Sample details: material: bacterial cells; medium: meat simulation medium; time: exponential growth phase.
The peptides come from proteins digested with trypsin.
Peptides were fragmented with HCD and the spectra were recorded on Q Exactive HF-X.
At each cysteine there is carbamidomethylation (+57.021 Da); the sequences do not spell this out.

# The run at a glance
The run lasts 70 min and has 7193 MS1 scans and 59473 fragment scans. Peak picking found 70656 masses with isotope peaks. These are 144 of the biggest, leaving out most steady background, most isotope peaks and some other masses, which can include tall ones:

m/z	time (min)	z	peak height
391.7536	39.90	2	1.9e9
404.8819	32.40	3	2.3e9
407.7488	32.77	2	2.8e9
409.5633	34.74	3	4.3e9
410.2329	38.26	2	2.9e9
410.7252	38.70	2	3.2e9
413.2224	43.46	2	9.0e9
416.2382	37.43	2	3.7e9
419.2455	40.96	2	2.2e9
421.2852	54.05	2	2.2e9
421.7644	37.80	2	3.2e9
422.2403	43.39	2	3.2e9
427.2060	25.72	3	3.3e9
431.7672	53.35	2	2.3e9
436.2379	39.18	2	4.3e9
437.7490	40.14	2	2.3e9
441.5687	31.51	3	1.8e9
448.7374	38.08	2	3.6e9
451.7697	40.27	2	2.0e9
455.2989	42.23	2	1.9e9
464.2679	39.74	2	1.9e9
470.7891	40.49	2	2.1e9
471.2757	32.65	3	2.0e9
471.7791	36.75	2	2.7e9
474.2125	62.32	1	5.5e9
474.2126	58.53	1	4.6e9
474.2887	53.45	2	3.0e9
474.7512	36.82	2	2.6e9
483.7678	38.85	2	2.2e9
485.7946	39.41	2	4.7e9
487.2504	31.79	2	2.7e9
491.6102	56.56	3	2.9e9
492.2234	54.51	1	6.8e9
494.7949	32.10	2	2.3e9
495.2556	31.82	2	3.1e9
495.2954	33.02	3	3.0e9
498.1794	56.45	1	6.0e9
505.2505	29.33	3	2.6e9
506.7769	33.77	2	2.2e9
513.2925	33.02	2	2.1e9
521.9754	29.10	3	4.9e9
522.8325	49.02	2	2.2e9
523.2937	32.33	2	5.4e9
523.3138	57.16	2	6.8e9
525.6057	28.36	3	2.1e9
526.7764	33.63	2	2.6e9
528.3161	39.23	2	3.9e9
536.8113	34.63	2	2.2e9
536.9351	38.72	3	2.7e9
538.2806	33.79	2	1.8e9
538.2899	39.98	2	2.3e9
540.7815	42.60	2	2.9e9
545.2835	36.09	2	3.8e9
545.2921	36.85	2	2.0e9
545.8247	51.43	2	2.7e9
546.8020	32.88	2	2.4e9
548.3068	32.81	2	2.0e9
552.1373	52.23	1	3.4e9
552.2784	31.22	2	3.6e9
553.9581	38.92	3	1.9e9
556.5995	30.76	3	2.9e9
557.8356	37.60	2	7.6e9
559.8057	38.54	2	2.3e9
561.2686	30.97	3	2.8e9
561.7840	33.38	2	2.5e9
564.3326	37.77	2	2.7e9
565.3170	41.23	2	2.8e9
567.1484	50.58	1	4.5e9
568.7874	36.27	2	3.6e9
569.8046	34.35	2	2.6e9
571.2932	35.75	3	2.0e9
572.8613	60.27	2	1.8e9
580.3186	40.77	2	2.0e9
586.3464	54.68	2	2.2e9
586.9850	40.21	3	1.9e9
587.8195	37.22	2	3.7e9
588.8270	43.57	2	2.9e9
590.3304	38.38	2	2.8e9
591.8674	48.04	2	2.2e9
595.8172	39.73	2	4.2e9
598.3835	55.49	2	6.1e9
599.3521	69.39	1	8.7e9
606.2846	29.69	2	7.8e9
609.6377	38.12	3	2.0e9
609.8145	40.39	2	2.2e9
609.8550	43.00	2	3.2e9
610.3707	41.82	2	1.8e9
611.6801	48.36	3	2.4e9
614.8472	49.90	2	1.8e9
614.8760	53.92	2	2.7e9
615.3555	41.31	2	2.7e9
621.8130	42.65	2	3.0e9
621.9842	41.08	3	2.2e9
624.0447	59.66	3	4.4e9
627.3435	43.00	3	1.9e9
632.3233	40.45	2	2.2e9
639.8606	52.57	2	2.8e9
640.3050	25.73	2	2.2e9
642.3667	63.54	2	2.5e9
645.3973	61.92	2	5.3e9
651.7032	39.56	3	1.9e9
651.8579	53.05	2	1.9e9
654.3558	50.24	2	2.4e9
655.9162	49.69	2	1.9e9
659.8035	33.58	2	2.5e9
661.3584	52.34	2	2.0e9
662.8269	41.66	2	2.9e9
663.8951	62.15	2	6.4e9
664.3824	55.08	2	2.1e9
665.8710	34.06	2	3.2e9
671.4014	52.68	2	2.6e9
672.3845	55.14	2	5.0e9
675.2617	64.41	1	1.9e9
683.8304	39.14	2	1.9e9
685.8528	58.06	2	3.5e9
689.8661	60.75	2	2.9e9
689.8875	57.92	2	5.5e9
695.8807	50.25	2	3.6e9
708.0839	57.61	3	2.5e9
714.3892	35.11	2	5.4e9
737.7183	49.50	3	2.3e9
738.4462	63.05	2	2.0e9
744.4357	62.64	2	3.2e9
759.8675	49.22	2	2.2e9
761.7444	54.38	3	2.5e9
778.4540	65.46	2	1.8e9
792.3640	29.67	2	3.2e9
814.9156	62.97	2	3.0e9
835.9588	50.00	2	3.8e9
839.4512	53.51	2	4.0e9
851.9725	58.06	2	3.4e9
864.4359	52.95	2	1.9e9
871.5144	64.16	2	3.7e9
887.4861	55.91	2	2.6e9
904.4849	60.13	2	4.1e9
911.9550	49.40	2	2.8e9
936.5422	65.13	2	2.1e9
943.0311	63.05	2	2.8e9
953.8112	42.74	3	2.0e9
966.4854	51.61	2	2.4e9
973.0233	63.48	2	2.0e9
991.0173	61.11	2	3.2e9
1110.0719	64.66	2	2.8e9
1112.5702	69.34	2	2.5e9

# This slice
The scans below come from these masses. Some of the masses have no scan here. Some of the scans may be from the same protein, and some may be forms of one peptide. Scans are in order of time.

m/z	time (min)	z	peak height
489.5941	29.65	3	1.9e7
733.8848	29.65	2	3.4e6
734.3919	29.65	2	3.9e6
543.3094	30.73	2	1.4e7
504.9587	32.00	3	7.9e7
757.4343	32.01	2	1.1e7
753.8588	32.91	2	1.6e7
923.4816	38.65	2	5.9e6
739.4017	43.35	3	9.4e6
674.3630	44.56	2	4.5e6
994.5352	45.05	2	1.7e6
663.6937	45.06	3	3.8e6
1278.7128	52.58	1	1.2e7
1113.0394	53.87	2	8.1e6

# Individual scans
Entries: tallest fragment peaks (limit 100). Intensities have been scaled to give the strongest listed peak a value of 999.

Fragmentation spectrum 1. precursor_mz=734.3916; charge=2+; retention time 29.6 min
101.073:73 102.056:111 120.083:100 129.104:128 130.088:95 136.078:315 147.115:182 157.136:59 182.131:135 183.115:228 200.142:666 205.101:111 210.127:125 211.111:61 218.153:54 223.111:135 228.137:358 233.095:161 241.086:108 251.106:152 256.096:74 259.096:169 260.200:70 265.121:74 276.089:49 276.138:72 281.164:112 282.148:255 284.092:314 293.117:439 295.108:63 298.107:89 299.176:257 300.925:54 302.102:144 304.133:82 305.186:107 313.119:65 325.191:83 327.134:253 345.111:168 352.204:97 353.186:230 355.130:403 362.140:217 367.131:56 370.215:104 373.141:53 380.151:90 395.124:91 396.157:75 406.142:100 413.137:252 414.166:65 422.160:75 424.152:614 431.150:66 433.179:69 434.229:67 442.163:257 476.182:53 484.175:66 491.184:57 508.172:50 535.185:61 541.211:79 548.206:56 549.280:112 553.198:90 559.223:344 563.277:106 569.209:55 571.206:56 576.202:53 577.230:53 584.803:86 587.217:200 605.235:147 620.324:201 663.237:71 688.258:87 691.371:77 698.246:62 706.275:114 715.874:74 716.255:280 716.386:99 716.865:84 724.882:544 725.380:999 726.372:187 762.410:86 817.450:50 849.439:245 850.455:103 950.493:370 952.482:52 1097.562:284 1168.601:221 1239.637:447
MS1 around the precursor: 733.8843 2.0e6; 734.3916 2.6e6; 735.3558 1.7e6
Match: QVAAFTSAKEESAK as its M+1 isotope, almost certain, 99%
Annotated peaks:
147.115,y1
218.153,y2
305.186,y3
434.229,y4
563.277,y5
691.371,y6
762.410,y7
849.439,y8
950.493,y9
1097.562,y10
549.280,y10++
1168.601,y11
584.803,y11++
1239.637,y12
620.324,y12++
228.137,b2
299.176,b3
370.215,b4
129.104,y1-H2O
130.088,y1-NH3
210.127,b2-H2O
211.111,b2-NH3
281.164,b3-H2O
282.148,b3-NH3
352.204,b4-H2O
353.186,b4-NH3
101.073,a1
200.142,a2
724.882,prec-H2O++
725.380,prec-NH3++
102.056,immonium E
120.083,immonium F

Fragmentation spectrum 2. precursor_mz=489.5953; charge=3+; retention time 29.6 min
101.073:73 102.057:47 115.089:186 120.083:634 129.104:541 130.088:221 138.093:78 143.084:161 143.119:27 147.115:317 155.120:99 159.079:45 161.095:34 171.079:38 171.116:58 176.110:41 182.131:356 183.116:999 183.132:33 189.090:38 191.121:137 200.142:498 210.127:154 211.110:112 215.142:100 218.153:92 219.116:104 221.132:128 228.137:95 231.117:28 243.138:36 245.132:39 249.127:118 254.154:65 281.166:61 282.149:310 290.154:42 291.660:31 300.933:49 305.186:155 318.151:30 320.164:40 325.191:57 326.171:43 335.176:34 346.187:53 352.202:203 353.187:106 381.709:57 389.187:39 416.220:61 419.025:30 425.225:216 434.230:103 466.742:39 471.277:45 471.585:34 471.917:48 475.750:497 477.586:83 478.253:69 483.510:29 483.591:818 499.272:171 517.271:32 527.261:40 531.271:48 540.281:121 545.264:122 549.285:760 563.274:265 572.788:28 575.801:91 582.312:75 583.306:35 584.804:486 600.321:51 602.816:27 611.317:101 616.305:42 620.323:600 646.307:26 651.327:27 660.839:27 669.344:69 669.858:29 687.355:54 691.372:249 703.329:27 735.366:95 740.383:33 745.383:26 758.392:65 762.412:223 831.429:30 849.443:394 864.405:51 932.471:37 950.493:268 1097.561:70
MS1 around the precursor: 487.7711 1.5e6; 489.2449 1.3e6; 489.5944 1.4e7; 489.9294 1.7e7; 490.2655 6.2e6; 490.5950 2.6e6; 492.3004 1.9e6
Match: QVAAFTSAKEESAK, almost certain, 99%
Annotated peaks:
147.115,y1
218.153,y2
305.186,y3
434.230,y4
563.274,y5
691.372,y6
346.187,y6++
762.412,y7
381.709,y7++
849.443,y8
425.225,y8++
950.493,y9
475.750,y9++
1097.561,y10
549.285,y10++
584.804,y11++
620.323,y12++
669.858,y13++
228.137,b2
517.271,b10++
660.839,b13++
129.104,y1-H2O
130.088,y1-NH3
416.220,y4-H2O
545.264,y5-H2O
745.383,y7-NH3
831.429,y8-H2O
466.742,y9-H2O++
540.281,y10-H2O++
575.801,y11-H2O++
611.317,y12-H2O++
210.127,b2-H2O
211.110,b2-NH3
281.166,b3-H2O
282.149,b3-NH3
352.202,b4-H2O
353.187,b4-NH3
499.272,b5-H2O
600.321,b6-H2O
687.355,b7-H2O
758.392,b8-H2O
572.788,b11-H2O++
616.305,b12-H2O++
101.073,a1
200.142,a2
483.591,prec-H2O+++
115.089,internal-AA-CO
143.084,internal-AA
143.119,internal-VA-CO
159.079,internal-SA
161.095,internal-TS-CO
171.079,internal-TS-H2O
171.116,internal-VA
189.090,internal-TS
191.121,internal-AF-CO
219.116,internal-AF
221.132,internal-FT-CO
231.117,internal-FT-H2O
249.127,internal-FT
290.154,internal-AAF
320.164,internal-AFT
102.057,immonium E
120.083,immonium F

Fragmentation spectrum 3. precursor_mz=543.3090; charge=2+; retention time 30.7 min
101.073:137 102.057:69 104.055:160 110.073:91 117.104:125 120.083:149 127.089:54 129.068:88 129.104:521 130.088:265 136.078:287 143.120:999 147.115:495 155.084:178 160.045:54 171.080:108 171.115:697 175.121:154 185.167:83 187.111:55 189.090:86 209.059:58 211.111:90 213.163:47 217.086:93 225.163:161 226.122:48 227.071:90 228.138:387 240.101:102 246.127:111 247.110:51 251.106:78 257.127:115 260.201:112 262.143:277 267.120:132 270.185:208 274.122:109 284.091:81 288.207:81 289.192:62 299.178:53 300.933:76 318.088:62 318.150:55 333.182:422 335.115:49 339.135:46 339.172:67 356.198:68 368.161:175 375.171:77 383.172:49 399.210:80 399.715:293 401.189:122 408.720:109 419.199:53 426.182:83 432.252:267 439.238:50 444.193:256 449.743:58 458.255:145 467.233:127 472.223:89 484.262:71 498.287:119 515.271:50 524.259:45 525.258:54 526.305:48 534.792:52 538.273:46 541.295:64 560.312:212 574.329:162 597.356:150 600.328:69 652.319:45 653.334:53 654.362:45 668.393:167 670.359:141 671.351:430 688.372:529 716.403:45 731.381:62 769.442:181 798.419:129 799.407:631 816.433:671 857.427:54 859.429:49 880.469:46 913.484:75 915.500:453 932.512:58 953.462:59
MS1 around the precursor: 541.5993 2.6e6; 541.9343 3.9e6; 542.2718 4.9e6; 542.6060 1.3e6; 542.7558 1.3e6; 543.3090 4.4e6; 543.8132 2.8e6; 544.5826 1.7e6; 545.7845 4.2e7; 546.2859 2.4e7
Match: GLVQQQVADK, almost certain, 99%
Annotated peaks:
147.115,y1
262.143,y2
333.182,y3
432.252,y4
560.312,y5
688.372,y6
816.433,y7
408.720,y7++
915.500,y8
458.255,y8++
171.115,b2
270.185,b3
526.305,b5
654.362,b6
129.104,y1-H2O
130.088,y1-NH3
670.359,y6-H2O
671.351,y6-NH3
798.419,y7-H2O
799.407,y7-NH3
399.715,y7-H2O++
449.743,y8-NH3++
143.120,a2
534.792,prec-NH3++
185.167,internal-LV-CO
213.163,internal-LV
228.138,internal-VQ
257.127,internal-QQ
299.178,internal-QVA
356.198,internal-VQQ
484.262,internal-VQQQ
101.073,immonium Q

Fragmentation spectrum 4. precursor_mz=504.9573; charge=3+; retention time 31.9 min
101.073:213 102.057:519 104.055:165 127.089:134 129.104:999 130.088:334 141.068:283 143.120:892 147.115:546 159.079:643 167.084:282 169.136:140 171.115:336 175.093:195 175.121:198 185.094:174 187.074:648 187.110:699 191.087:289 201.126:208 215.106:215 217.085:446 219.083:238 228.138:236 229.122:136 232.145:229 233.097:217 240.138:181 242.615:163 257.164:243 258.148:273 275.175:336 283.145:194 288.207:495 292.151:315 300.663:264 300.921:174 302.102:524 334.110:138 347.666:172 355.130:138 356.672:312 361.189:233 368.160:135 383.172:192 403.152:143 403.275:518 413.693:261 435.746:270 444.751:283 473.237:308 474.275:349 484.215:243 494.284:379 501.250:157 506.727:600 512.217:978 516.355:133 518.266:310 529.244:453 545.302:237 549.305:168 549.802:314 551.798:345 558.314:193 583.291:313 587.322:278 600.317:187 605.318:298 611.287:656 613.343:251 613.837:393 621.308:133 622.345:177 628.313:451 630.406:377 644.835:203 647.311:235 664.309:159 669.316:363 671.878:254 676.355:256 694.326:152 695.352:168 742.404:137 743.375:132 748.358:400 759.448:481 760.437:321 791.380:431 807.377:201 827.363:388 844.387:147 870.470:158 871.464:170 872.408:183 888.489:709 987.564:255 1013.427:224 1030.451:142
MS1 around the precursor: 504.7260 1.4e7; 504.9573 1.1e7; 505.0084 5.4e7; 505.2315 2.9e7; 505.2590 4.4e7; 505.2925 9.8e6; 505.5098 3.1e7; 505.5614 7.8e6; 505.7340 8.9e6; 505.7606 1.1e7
Match: GLVQQVQADKEAVK, about even, 40%; or GLVQQQVADKEAVK, less likely, 35%
The peaks leave doubt about the order of one residue pair.
Annotated peaks, assuming the first:
147.115,y1
760.437,y7
888.489,y8
444.751,y8++
987.564,y9
494.284,y9++
558.314,y10++
622.345,y11++
671.878,y12++
171.115,b2
129.104,y1-H2O
130.088,y1-NH3
870.470,y8-H2O
871.464,y8-NH3
435.746,y8-H2O++
549.305,y10-H2O++
549.802,y10-NH3++
613.343,y11-H2O++
613.837,y11-NH3++
143.120,a2
101.073,immonium Q
102.057,immonium E
Further peaks fit a co-eluting peptide: QDREVTDADVEENIKQK, 4+, precursor 505.01. Ions: y2 275.175, y3 403.275, y4 516.355, b4 529.244, b5 628.313, y5 630.406, y6 759.448, b7 844.387, b9 1030.451

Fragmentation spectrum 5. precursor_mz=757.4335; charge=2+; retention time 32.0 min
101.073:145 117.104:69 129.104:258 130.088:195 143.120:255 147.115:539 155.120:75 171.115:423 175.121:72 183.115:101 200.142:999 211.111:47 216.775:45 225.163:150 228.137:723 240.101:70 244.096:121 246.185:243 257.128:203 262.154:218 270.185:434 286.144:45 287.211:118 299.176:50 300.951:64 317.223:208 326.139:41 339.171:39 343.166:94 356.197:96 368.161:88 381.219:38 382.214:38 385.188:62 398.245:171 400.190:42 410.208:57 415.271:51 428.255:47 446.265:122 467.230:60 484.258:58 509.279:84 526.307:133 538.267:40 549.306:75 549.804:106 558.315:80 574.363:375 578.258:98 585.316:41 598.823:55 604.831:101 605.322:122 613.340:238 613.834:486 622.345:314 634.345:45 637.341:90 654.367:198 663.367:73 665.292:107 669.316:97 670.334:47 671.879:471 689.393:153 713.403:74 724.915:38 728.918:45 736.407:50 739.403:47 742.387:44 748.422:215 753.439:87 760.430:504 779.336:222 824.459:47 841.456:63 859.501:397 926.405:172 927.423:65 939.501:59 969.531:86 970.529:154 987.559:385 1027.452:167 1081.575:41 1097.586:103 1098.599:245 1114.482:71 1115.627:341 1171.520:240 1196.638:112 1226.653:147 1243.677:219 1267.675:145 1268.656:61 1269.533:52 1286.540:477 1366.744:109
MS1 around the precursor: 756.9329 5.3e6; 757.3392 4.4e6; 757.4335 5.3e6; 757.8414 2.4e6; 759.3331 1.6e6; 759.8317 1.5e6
Match: GLVQQQVADKEAVK as its M+1 isotope, almost certain, 99%
Annotated peaks:
147.115,y1
246.185,y2
317.223,y3
446.265,y4
574.363,y5
689.393,y6
760.430,y7
859.501,y8
987.559,y9
1115.627,y10
558.315,y10++
1243.677,y11
622.345,y11++
671.879,y12++
171.115,b2
270.185,b3
398.245,b4
526.307,b5
654.367,b6
753.439,b7
939.501,b9
1196.638,b11
598.823,b11++
1267.675,b12
634.345,b12++
1366.744,b13
129.104,y1-H2O
130.088,y1-NH3
428.255,y4-H2O
970.529,y9-NH3
1098.599,y10-NH3
549.306,y10-H2O++
549.804,y10-NH3++
1226.653,y11-NH3
613.340,y11-H2O++
613.834,y11-NH3++
663.367,y12-NH3++
381.219,b4-NH3
509.279,b5-NH3
637.341,b6-NH3
736.407,b7-NH3
143.120,a2
748.422,prec-NH3++
200.142,internal-VQ-CO
228.137,internal-VQ
257.128,internal-QQ
286.144,internal-VAD
299.176,internal-QVA
356.197,internal-VQQ
385.188,internal-QQQ
484.258,internal-VQQQ
101.073,immonium Q

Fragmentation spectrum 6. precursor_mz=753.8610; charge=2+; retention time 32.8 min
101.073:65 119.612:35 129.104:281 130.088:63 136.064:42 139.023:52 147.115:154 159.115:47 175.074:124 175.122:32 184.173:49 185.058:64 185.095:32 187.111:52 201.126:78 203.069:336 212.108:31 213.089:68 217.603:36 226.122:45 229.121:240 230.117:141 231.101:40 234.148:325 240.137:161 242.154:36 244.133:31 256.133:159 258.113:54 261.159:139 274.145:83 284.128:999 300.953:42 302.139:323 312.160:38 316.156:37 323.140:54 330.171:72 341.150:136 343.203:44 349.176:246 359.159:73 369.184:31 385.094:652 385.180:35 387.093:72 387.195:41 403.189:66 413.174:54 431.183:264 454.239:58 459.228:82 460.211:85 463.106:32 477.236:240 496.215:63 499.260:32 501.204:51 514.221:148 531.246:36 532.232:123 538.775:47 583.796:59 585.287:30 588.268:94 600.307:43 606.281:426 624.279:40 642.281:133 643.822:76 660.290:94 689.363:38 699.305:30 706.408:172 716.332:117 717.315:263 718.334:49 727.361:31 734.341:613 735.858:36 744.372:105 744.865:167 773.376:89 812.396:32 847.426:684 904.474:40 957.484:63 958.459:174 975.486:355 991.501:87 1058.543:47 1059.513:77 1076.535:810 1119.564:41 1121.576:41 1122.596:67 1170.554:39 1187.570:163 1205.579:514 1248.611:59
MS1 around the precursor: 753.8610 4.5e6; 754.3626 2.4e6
Match: DSVETQIQEQDSK, almost certain, 99%
Annotated peaks:
147.115,y1
234.148,y2
349.176,y3
477.236,y4
606.281,y5
734.341,y6
847.426,y7
975.486,y8
1076.535,y9
538.775,y9++
1205.579,y10
203.069,b2
302.139,b3
431.183,b4
532.232,b5
660.290,b6
773.376,b7
129.104,y1-H2O
130.088,y1-NH3
459.228,y4-H2O
460.211,y4-NH3
588.268,y5-H2O
716.332,y6-H2O
717.315,y6-NH3
359.159,y6-NH3++
957.484,y8-H2O
958.459,y8-NH3
1059.513,y9-NH3
1187.570,y10-H2O
643.822,y11-H2O++
185.058,b2-H2O
284.128,b3-H2O
413.174,b4-H2O
514.221,b5-H2O
642.281,b6-H2O
175.074,a2
274.145,a3
403.189,a4
159.115,internal-SV-CO
187.111,internal-SV
201.126,internal-VE-CO
212.108,internal-TQ-H2O
213.089,internal-ET-H2O
229.121,internal-VE
230.117,internal-TQ
231.101,internal-ET
242.154,internal-QI
258.113,internal-QE
312.160,internal-VET-H2O
316.156,internal-SVE
330.171,internal-VET
343.203,internal-TQI
499.260,internal-QIQE
501.204,internal-QEQD
101.073,immonium Q

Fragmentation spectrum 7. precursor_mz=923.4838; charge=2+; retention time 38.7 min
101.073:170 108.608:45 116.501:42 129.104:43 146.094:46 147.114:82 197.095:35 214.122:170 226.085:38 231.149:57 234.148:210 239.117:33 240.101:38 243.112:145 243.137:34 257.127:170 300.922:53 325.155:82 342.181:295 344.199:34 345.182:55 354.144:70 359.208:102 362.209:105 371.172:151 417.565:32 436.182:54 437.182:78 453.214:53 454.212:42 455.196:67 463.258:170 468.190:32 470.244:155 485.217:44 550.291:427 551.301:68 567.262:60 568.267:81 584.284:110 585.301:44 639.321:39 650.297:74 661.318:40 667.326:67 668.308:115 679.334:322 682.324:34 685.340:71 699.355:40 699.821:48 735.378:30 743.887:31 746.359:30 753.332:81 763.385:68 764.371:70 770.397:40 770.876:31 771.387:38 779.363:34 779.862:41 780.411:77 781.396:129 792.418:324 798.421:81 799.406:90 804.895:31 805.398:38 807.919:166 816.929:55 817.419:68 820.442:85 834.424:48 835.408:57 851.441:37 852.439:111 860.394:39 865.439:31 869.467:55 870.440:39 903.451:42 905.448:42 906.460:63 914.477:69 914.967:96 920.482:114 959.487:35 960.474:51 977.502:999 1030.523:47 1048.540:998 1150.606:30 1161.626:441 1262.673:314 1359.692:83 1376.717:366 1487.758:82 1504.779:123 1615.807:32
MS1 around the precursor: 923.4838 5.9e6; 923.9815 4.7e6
Match: VNQQNTLAGQLESTQSK, almost certain, 99%
Annotated peaks:
147.114,y1
234.148,y2
362.209,y3
463.258,y4
550.291,y5
679.334,y6
792.418,y7
920.482,y8
977.502,y9
1048.540,y10
1161.626,y11
1262.673,y12
1376.717,y13
1504.779,y14
816.929,y15++
214.122,b2
342.181,b3
470.244,b4
584.284,b5
685.340,b6
798.421,b7
869.467,b8
129.104,y1-H2O
344.199,y3-H2O
345.182,y3-NH3
661.318,y6-H2O
903.451,y8-NH3
959.487,y9-H2O
960.474,y9-NH3
1030.523,y10-H2O
1359.692,y13-NH3
1487.758,y14-NH3
743.887,y14-H2O++
1615.807,y15-NH3
807.919,y15-H2O++
865.439,y16-NH3++
197.095,b2-NH3
325.155,b3-NH3
453.214,b4-NH3
567.262,b5-NH3
667.326,b6-H2O
668.308,b6-NH3
780.411,b7-H2O
781.396,b7-NH3
851.441,b8-H2O
852.439,b8-NH3
1150.606,b11-NH3
914.477,prec-H2O++
914.967,prec-NH3++
243.112,internal-NQ
243.137,internal-LE
257.127,internal-QQ
371.172,internal-NQQ
485.217,internal-NQQN
101.073,immonium Q

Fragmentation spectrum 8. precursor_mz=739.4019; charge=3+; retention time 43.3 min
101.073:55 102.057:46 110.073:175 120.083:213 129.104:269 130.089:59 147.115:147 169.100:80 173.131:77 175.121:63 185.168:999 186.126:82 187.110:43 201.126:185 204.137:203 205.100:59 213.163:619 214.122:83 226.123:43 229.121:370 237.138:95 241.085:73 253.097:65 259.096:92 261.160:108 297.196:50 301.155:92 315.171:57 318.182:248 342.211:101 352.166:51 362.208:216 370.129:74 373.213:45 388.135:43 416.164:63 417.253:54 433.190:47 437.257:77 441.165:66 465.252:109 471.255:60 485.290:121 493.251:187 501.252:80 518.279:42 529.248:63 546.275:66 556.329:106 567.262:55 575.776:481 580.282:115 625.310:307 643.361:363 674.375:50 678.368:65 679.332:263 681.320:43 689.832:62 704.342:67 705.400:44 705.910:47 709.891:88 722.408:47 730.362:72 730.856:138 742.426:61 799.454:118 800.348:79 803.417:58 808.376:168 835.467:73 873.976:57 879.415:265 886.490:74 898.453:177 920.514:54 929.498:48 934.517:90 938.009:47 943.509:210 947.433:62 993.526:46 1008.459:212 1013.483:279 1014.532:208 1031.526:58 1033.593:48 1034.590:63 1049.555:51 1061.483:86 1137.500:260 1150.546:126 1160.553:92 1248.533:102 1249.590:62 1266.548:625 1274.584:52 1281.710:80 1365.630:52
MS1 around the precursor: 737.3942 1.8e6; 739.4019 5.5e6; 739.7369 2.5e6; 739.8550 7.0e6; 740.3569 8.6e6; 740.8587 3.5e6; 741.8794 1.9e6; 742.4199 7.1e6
Match: FGGGNILM[Oxidation]KPAVAGSGVSAGGPVR as its M+1 isotope, highly likely, 90%
Annotated peaks:
175.121,y1
186.126,y3++
485.290,y5
556.329,y6
643.361,y7
742.426,y8
799.454,y9
886.490,y10
943.509,y11
1281.710,y15
705.400,y16++
835.467,y18++
205.100,b2
433.190,b5
546.275,b6
416.164,b5-NH3
529.248,b6-NH3
518.279,a6
120.083,immonium F
Further peaks fit a co-eluting peptide: LVEEEAEWMTNK, 2+, precursor 739.86. Ions: y1 147.115, b2 213.163, y2 261.160, y3 362.208, b4 471.255, y4 493.251, y5 679.332, y6 808.376, y7 879.415, y8 1008.459, y9 1137.500, y10 1266.548

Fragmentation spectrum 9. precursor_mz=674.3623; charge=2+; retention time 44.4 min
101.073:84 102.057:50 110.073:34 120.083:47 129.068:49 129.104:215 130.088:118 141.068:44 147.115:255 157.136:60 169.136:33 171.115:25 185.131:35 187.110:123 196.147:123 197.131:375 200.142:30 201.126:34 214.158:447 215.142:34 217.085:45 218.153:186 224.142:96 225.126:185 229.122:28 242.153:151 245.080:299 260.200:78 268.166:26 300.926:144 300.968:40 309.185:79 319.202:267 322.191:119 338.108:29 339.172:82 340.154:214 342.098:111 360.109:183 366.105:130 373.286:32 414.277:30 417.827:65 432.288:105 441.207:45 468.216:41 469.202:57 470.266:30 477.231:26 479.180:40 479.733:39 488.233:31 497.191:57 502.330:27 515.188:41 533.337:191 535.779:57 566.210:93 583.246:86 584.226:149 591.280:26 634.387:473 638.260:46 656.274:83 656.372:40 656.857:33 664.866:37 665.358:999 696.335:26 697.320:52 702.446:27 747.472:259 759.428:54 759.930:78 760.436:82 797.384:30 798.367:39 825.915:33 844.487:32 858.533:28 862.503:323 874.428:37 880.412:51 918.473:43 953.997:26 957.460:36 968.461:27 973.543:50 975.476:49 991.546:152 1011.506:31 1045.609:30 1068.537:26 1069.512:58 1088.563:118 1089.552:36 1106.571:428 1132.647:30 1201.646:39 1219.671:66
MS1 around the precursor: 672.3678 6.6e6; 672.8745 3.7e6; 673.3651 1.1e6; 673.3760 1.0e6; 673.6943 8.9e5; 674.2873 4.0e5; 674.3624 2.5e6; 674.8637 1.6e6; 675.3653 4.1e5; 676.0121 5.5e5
Match: QLDEDITTLTAK, almost certain, 99%
Annotated peaks:
147.115,y1
218.153,y2
319.202,y3
432.288,y4
533.337,y5
634.387,y6
747.472,y7
862.503,y8
991.546,y9
1106.571,y10
242.153,b2
129.104,y1-H2O
130.088,y1-NH3
200.142,y2-H2O
201.126,y2-NH3
414.277,y4-H2O
309.185,y6-NH3++
844.487,y8-H2O
973.543,y9-H2O
1088.563,y10-H2O
1089.552,y10-NH3
1201.646,y11-H2O
224.142,b2-H2O
225.126,b2-NH3
339.172,b3-H2O
340.154,b3-NH3
468.216,b4-H2O
469.202,b4-NH3
583.246,b5-H2O
584.226,b5-NH3
696.335,b6-H2O
697.320,b6-NH3
797.384,b7-H2O
798.367,b7-NH3
1011.506,b9-H2O
101.073,a1
214.158,a2
665.358,prec-H2O++
197.131,internal-IT-H2O
215.142,internal-IT
217.085,internal-DE-CO
229.122,internal-LD
245.080,internal-DE
342.098,internal-DED-H2O
360.109,internal-DED
102.057,immonium E

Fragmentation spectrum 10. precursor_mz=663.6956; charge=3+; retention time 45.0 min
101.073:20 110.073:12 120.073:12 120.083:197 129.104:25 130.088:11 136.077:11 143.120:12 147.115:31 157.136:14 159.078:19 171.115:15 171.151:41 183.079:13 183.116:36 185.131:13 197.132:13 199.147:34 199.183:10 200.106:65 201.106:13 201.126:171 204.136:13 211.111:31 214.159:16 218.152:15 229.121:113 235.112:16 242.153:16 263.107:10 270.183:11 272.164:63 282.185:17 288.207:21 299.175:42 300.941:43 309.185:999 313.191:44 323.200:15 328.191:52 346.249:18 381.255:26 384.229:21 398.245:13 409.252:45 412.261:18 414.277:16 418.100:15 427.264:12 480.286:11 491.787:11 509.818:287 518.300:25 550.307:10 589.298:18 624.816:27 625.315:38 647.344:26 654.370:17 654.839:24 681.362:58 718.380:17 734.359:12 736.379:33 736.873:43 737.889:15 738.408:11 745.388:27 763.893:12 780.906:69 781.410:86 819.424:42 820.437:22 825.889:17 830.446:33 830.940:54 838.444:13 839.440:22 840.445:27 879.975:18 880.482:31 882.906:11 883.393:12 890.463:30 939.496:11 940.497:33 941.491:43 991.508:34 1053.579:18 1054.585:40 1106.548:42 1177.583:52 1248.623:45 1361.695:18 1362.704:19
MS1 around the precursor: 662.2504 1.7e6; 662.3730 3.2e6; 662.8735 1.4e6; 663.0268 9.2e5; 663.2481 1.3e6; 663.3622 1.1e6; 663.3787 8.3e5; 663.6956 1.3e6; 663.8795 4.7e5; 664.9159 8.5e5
Match: EVVVAQLAADTATAEGDKAK as its M+2 isotope, almost certain, 99%
Annotated peaks:
147.115,y1
218.152,y2
346.249,y3
518.300,y5
647.344,y6
718.380,y7
819.424,y8
890.463,y9
991.508,y10
1106.548,y11
1177.583,y12
589.298,y12++
1248.623,y13
624.816,y13++
1361.695,y14
681.362,y14++
745.388,y15++
780.906,y16++
830.446,y17++
879.975,y18++
229.121,b2
328.191,b3
427.264,b4
129.104,y1-H2O
130.088,y1-NH3
736.379,y15-H2O++
736.873,y15-NH3++
211.111,b2-H2O
409.252,b4-H2O
480.286,b5-H2O
201.126,a2
270.183,internal-VVA
299.175,internal-VAQ
313.191,internal-AQL
384.229,internal-AQLA
398.245,internal-VVAQ
412.261,internal-VAQL
101.073,immonium Q
625.315,y13++ 13C
781.410,y16++ 13C
830.940,y17++ 13C
880.482,y18++ 13C
1362.704,y14 13C

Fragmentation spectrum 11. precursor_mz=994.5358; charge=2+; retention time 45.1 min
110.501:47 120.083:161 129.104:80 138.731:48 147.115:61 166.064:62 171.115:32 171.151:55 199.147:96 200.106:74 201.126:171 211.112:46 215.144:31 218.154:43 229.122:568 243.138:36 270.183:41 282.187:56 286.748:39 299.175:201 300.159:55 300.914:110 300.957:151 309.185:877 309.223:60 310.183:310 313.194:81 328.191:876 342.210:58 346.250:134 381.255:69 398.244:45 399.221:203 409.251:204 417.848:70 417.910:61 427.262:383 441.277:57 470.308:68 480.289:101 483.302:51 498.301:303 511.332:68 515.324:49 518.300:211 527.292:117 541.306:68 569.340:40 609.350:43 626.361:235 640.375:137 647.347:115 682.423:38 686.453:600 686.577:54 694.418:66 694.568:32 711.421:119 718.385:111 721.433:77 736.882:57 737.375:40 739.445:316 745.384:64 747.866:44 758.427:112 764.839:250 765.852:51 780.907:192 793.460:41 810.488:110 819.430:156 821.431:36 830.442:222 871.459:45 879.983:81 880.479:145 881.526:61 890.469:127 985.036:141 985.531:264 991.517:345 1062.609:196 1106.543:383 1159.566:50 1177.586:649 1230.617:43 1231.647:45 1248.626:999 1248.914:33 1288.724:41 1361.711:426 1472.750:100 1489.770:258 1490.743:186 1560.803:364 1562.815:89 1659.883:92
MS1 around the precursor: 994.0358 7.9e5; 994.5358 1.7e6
Match: EVVVAQLAADTATAEGDKAK as its M+1 isotope, almost certain, 99%
Annotated peaks:
147.115,y1
218.154,y2
346.250,y3
518.300,y5
647.347,y6
718.385,y7
819.430,y8
890.469,y9
991.517,y10
1106.543,y11
1177.586,y12
1248.626,y13
1361.711,y14
1489.770,y15
745.384,y15++
1560.803,y16
780.907,y16++
1659.883,y17
830.442,y17++
879.983,y18++
229.122,b2
328.191,b3
427.262,b4
498.301,b5
626.361,b6
739.445,b7
810.488,b8
881.526,b9
129.104,y1-H2O
1159.566,y12-H2O
1230.617,y13-H2O
1472.750,y15-NH3
736.882,y15-NH3++
821.431,y17-H2O++
871.459,y18-NH3++
211.112,b2-H2O
310.183,b3-H2O
409.251,b4-H2O
480.289,b5-H2O
721.433,b7-H2O
793.460,b8-NH3
201.126,a2
470.308,a5
985.036,prec-H2O++
985.531,prec-NH3++
171.115,internal-VA
171.151,internal-VV-CO
199.147,internal-VV
200.106,internal-AQ
270.183,internal-VVA
299.175,internal-VAQ
313.194,internal-AQL
398.244,internal-VVAQ
880.479,y18++ 13C

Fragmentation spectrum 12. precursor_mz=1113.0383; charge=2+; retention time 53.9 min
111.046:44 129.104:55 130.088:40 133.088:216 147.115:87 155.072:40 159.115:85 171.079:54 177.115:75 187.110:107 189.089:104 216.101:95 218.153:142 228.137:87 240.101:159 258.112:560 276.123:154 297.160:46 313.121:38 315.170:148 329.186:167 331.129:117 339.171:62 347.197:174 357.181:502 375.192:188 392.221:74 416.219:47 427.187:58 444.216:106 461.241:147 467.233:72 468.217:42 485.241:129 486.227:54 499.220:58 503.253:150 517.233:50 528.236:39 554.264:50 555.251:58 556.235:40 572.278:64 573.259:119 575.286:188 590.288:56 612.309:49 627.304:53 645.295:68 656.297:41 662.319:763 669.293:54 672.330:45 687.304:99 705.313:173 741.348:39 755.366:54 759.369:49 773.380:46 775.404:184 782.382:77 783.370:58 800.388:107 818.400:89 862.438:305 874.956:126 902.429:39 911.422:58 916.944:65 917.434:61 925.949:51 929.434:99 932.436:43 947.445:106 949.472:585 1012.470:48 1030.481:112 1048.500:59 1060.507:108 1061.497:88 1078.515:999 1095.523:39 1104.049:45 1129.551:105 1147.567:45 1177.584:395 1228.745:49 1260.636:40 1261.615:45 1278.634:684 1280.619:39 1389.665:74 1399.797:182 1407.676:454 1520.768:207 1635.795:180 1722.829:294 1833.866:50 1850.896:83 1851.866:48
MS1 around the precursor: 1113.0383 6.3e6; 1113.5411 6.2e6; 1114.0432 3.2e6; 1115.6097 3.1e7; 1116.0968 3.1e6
Match: STSVQSDLETVESSISNNEAK, almost certain, 99%
Annotated peaks:
147.115,y1
218.153,y2
347.197,y3
461.241,y4
575.286,y5
662.319,y6
775.404,y7
862.438,y8
949.472,y9
1078.515,y10
1177.584,y11
1278.634,y12
1407.676,y13
1520.768,y14
1635.795,y15
1722.829,y16
1850.896,y17
925.949,y17++
189.089,b2
276.123,b3
375.192,b4
503.253,b5
590.288,b6
705.313,b7
818.400,b8
947.445,b9
1048.500,b10
1147.567,b11
129.104,y1-H2O
130.088,y1-NH3
329.186,y3-H2O
444.216,y4-NH3
645.295,y6-NH3
1060.507,y10-H2O
1061.497,y10-NH3
1261.615,y12-NH3
1389.665,y13-H2O
1833.866,y17-NH3
916.944,y17-H2O++
917.434,y17-NH3++
171.079,b2-H2O
258.112,b3-H2O
357.181,b4-H2O
485.241,b5-H2O
486.227,b5-NH3
572.278,b6-H2O
573.259,b6-NH3
687.304,b7-H2O
800.388,b8-H2O
929.434,b9-H2O
1030.481,b10-H2O
1129.551,b11-H2O
159.115,internal-SV-CO
187.110,internal-SV
216.101,internal-QS
228.137,internal-VQ
297.160,internal-SVQ-H2O
313.121,internal-QSD-H2O
315.170,internal-SVQ
331.129,internal-QSD
416.219,internal-TSVQ

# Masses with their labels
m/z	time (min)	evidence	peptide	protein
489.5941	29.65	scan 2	QVAAFTSAKEESAK	NlpC/P60 domain-containing protein (A0A7Z8G3L0)
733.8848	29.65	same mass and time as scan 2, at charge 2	QVAAFTSAKEESAK	NlpC/P60 domain-containing protein (A0A7Z8G3L0)
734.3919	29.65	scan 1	QVAAFTSAKEESAK as its M+1 isotope	NlpC/P60 domain-containing protein (A0A7Z8G3L0)
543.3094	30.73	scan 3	GLVQQQVADK	NlpC/P60 domain-containing protein (A0A7Z8G3L0)
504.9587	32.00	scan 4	GLVQQVQADKEAVK (only a guess)	-
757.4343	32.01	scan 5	GLVQQQVADKEAVK as its M+1 isotope	NlpC/P60 domain-containing protein (A0A7Z8G3L0)
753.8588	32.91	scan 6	DSVETQIQEQDSK	NlpC/P60 domain-containing protein (A0A7Z8G3L0)
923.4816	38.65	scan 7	VNQQNTLAGQLESTQSK	NlpC/P60 domain-containing protein (A0A7Z8G3L0)
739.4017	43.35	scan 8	FGGGNILM[Oxidation]KPAVAGSGVSAGGPVR as its M+1 isotope	rpsE
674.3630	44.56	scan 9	QLDEDITTLTAK	NlpC/P60 domain-containing protein (A0A7Z8G3L0)
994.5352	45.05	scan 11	EVVVAQLAADTATAEGDKAK as its M+1 isotope	NlpC/P60 domain-containing protein (A0A7Z8G3L0)
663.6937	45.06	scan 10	EVVVAQLAADTATAEGDKAK as its M+2 isotope	NlpC/P60 domain-containing protein (A0A7Z8G3L0)
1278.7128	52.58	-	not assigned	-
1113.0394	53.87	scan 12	STSVQSDLETVESSISNNEAK	NlpC/P60 domain-containing protein (A0A7Z8G3L0)

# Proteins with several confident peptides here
- Scans 1, 2, 3, 5, 6, 7, 9, 10, 11 and 12: 8 peptides of NlpC/P60 domain-containing protein (CKN69_12760, A0A7Z8G3L0). These scans cover residues 28-40, 48-68, 85-96, 149-162, 172-188, 197-216 and 227-240 of its 435 residues.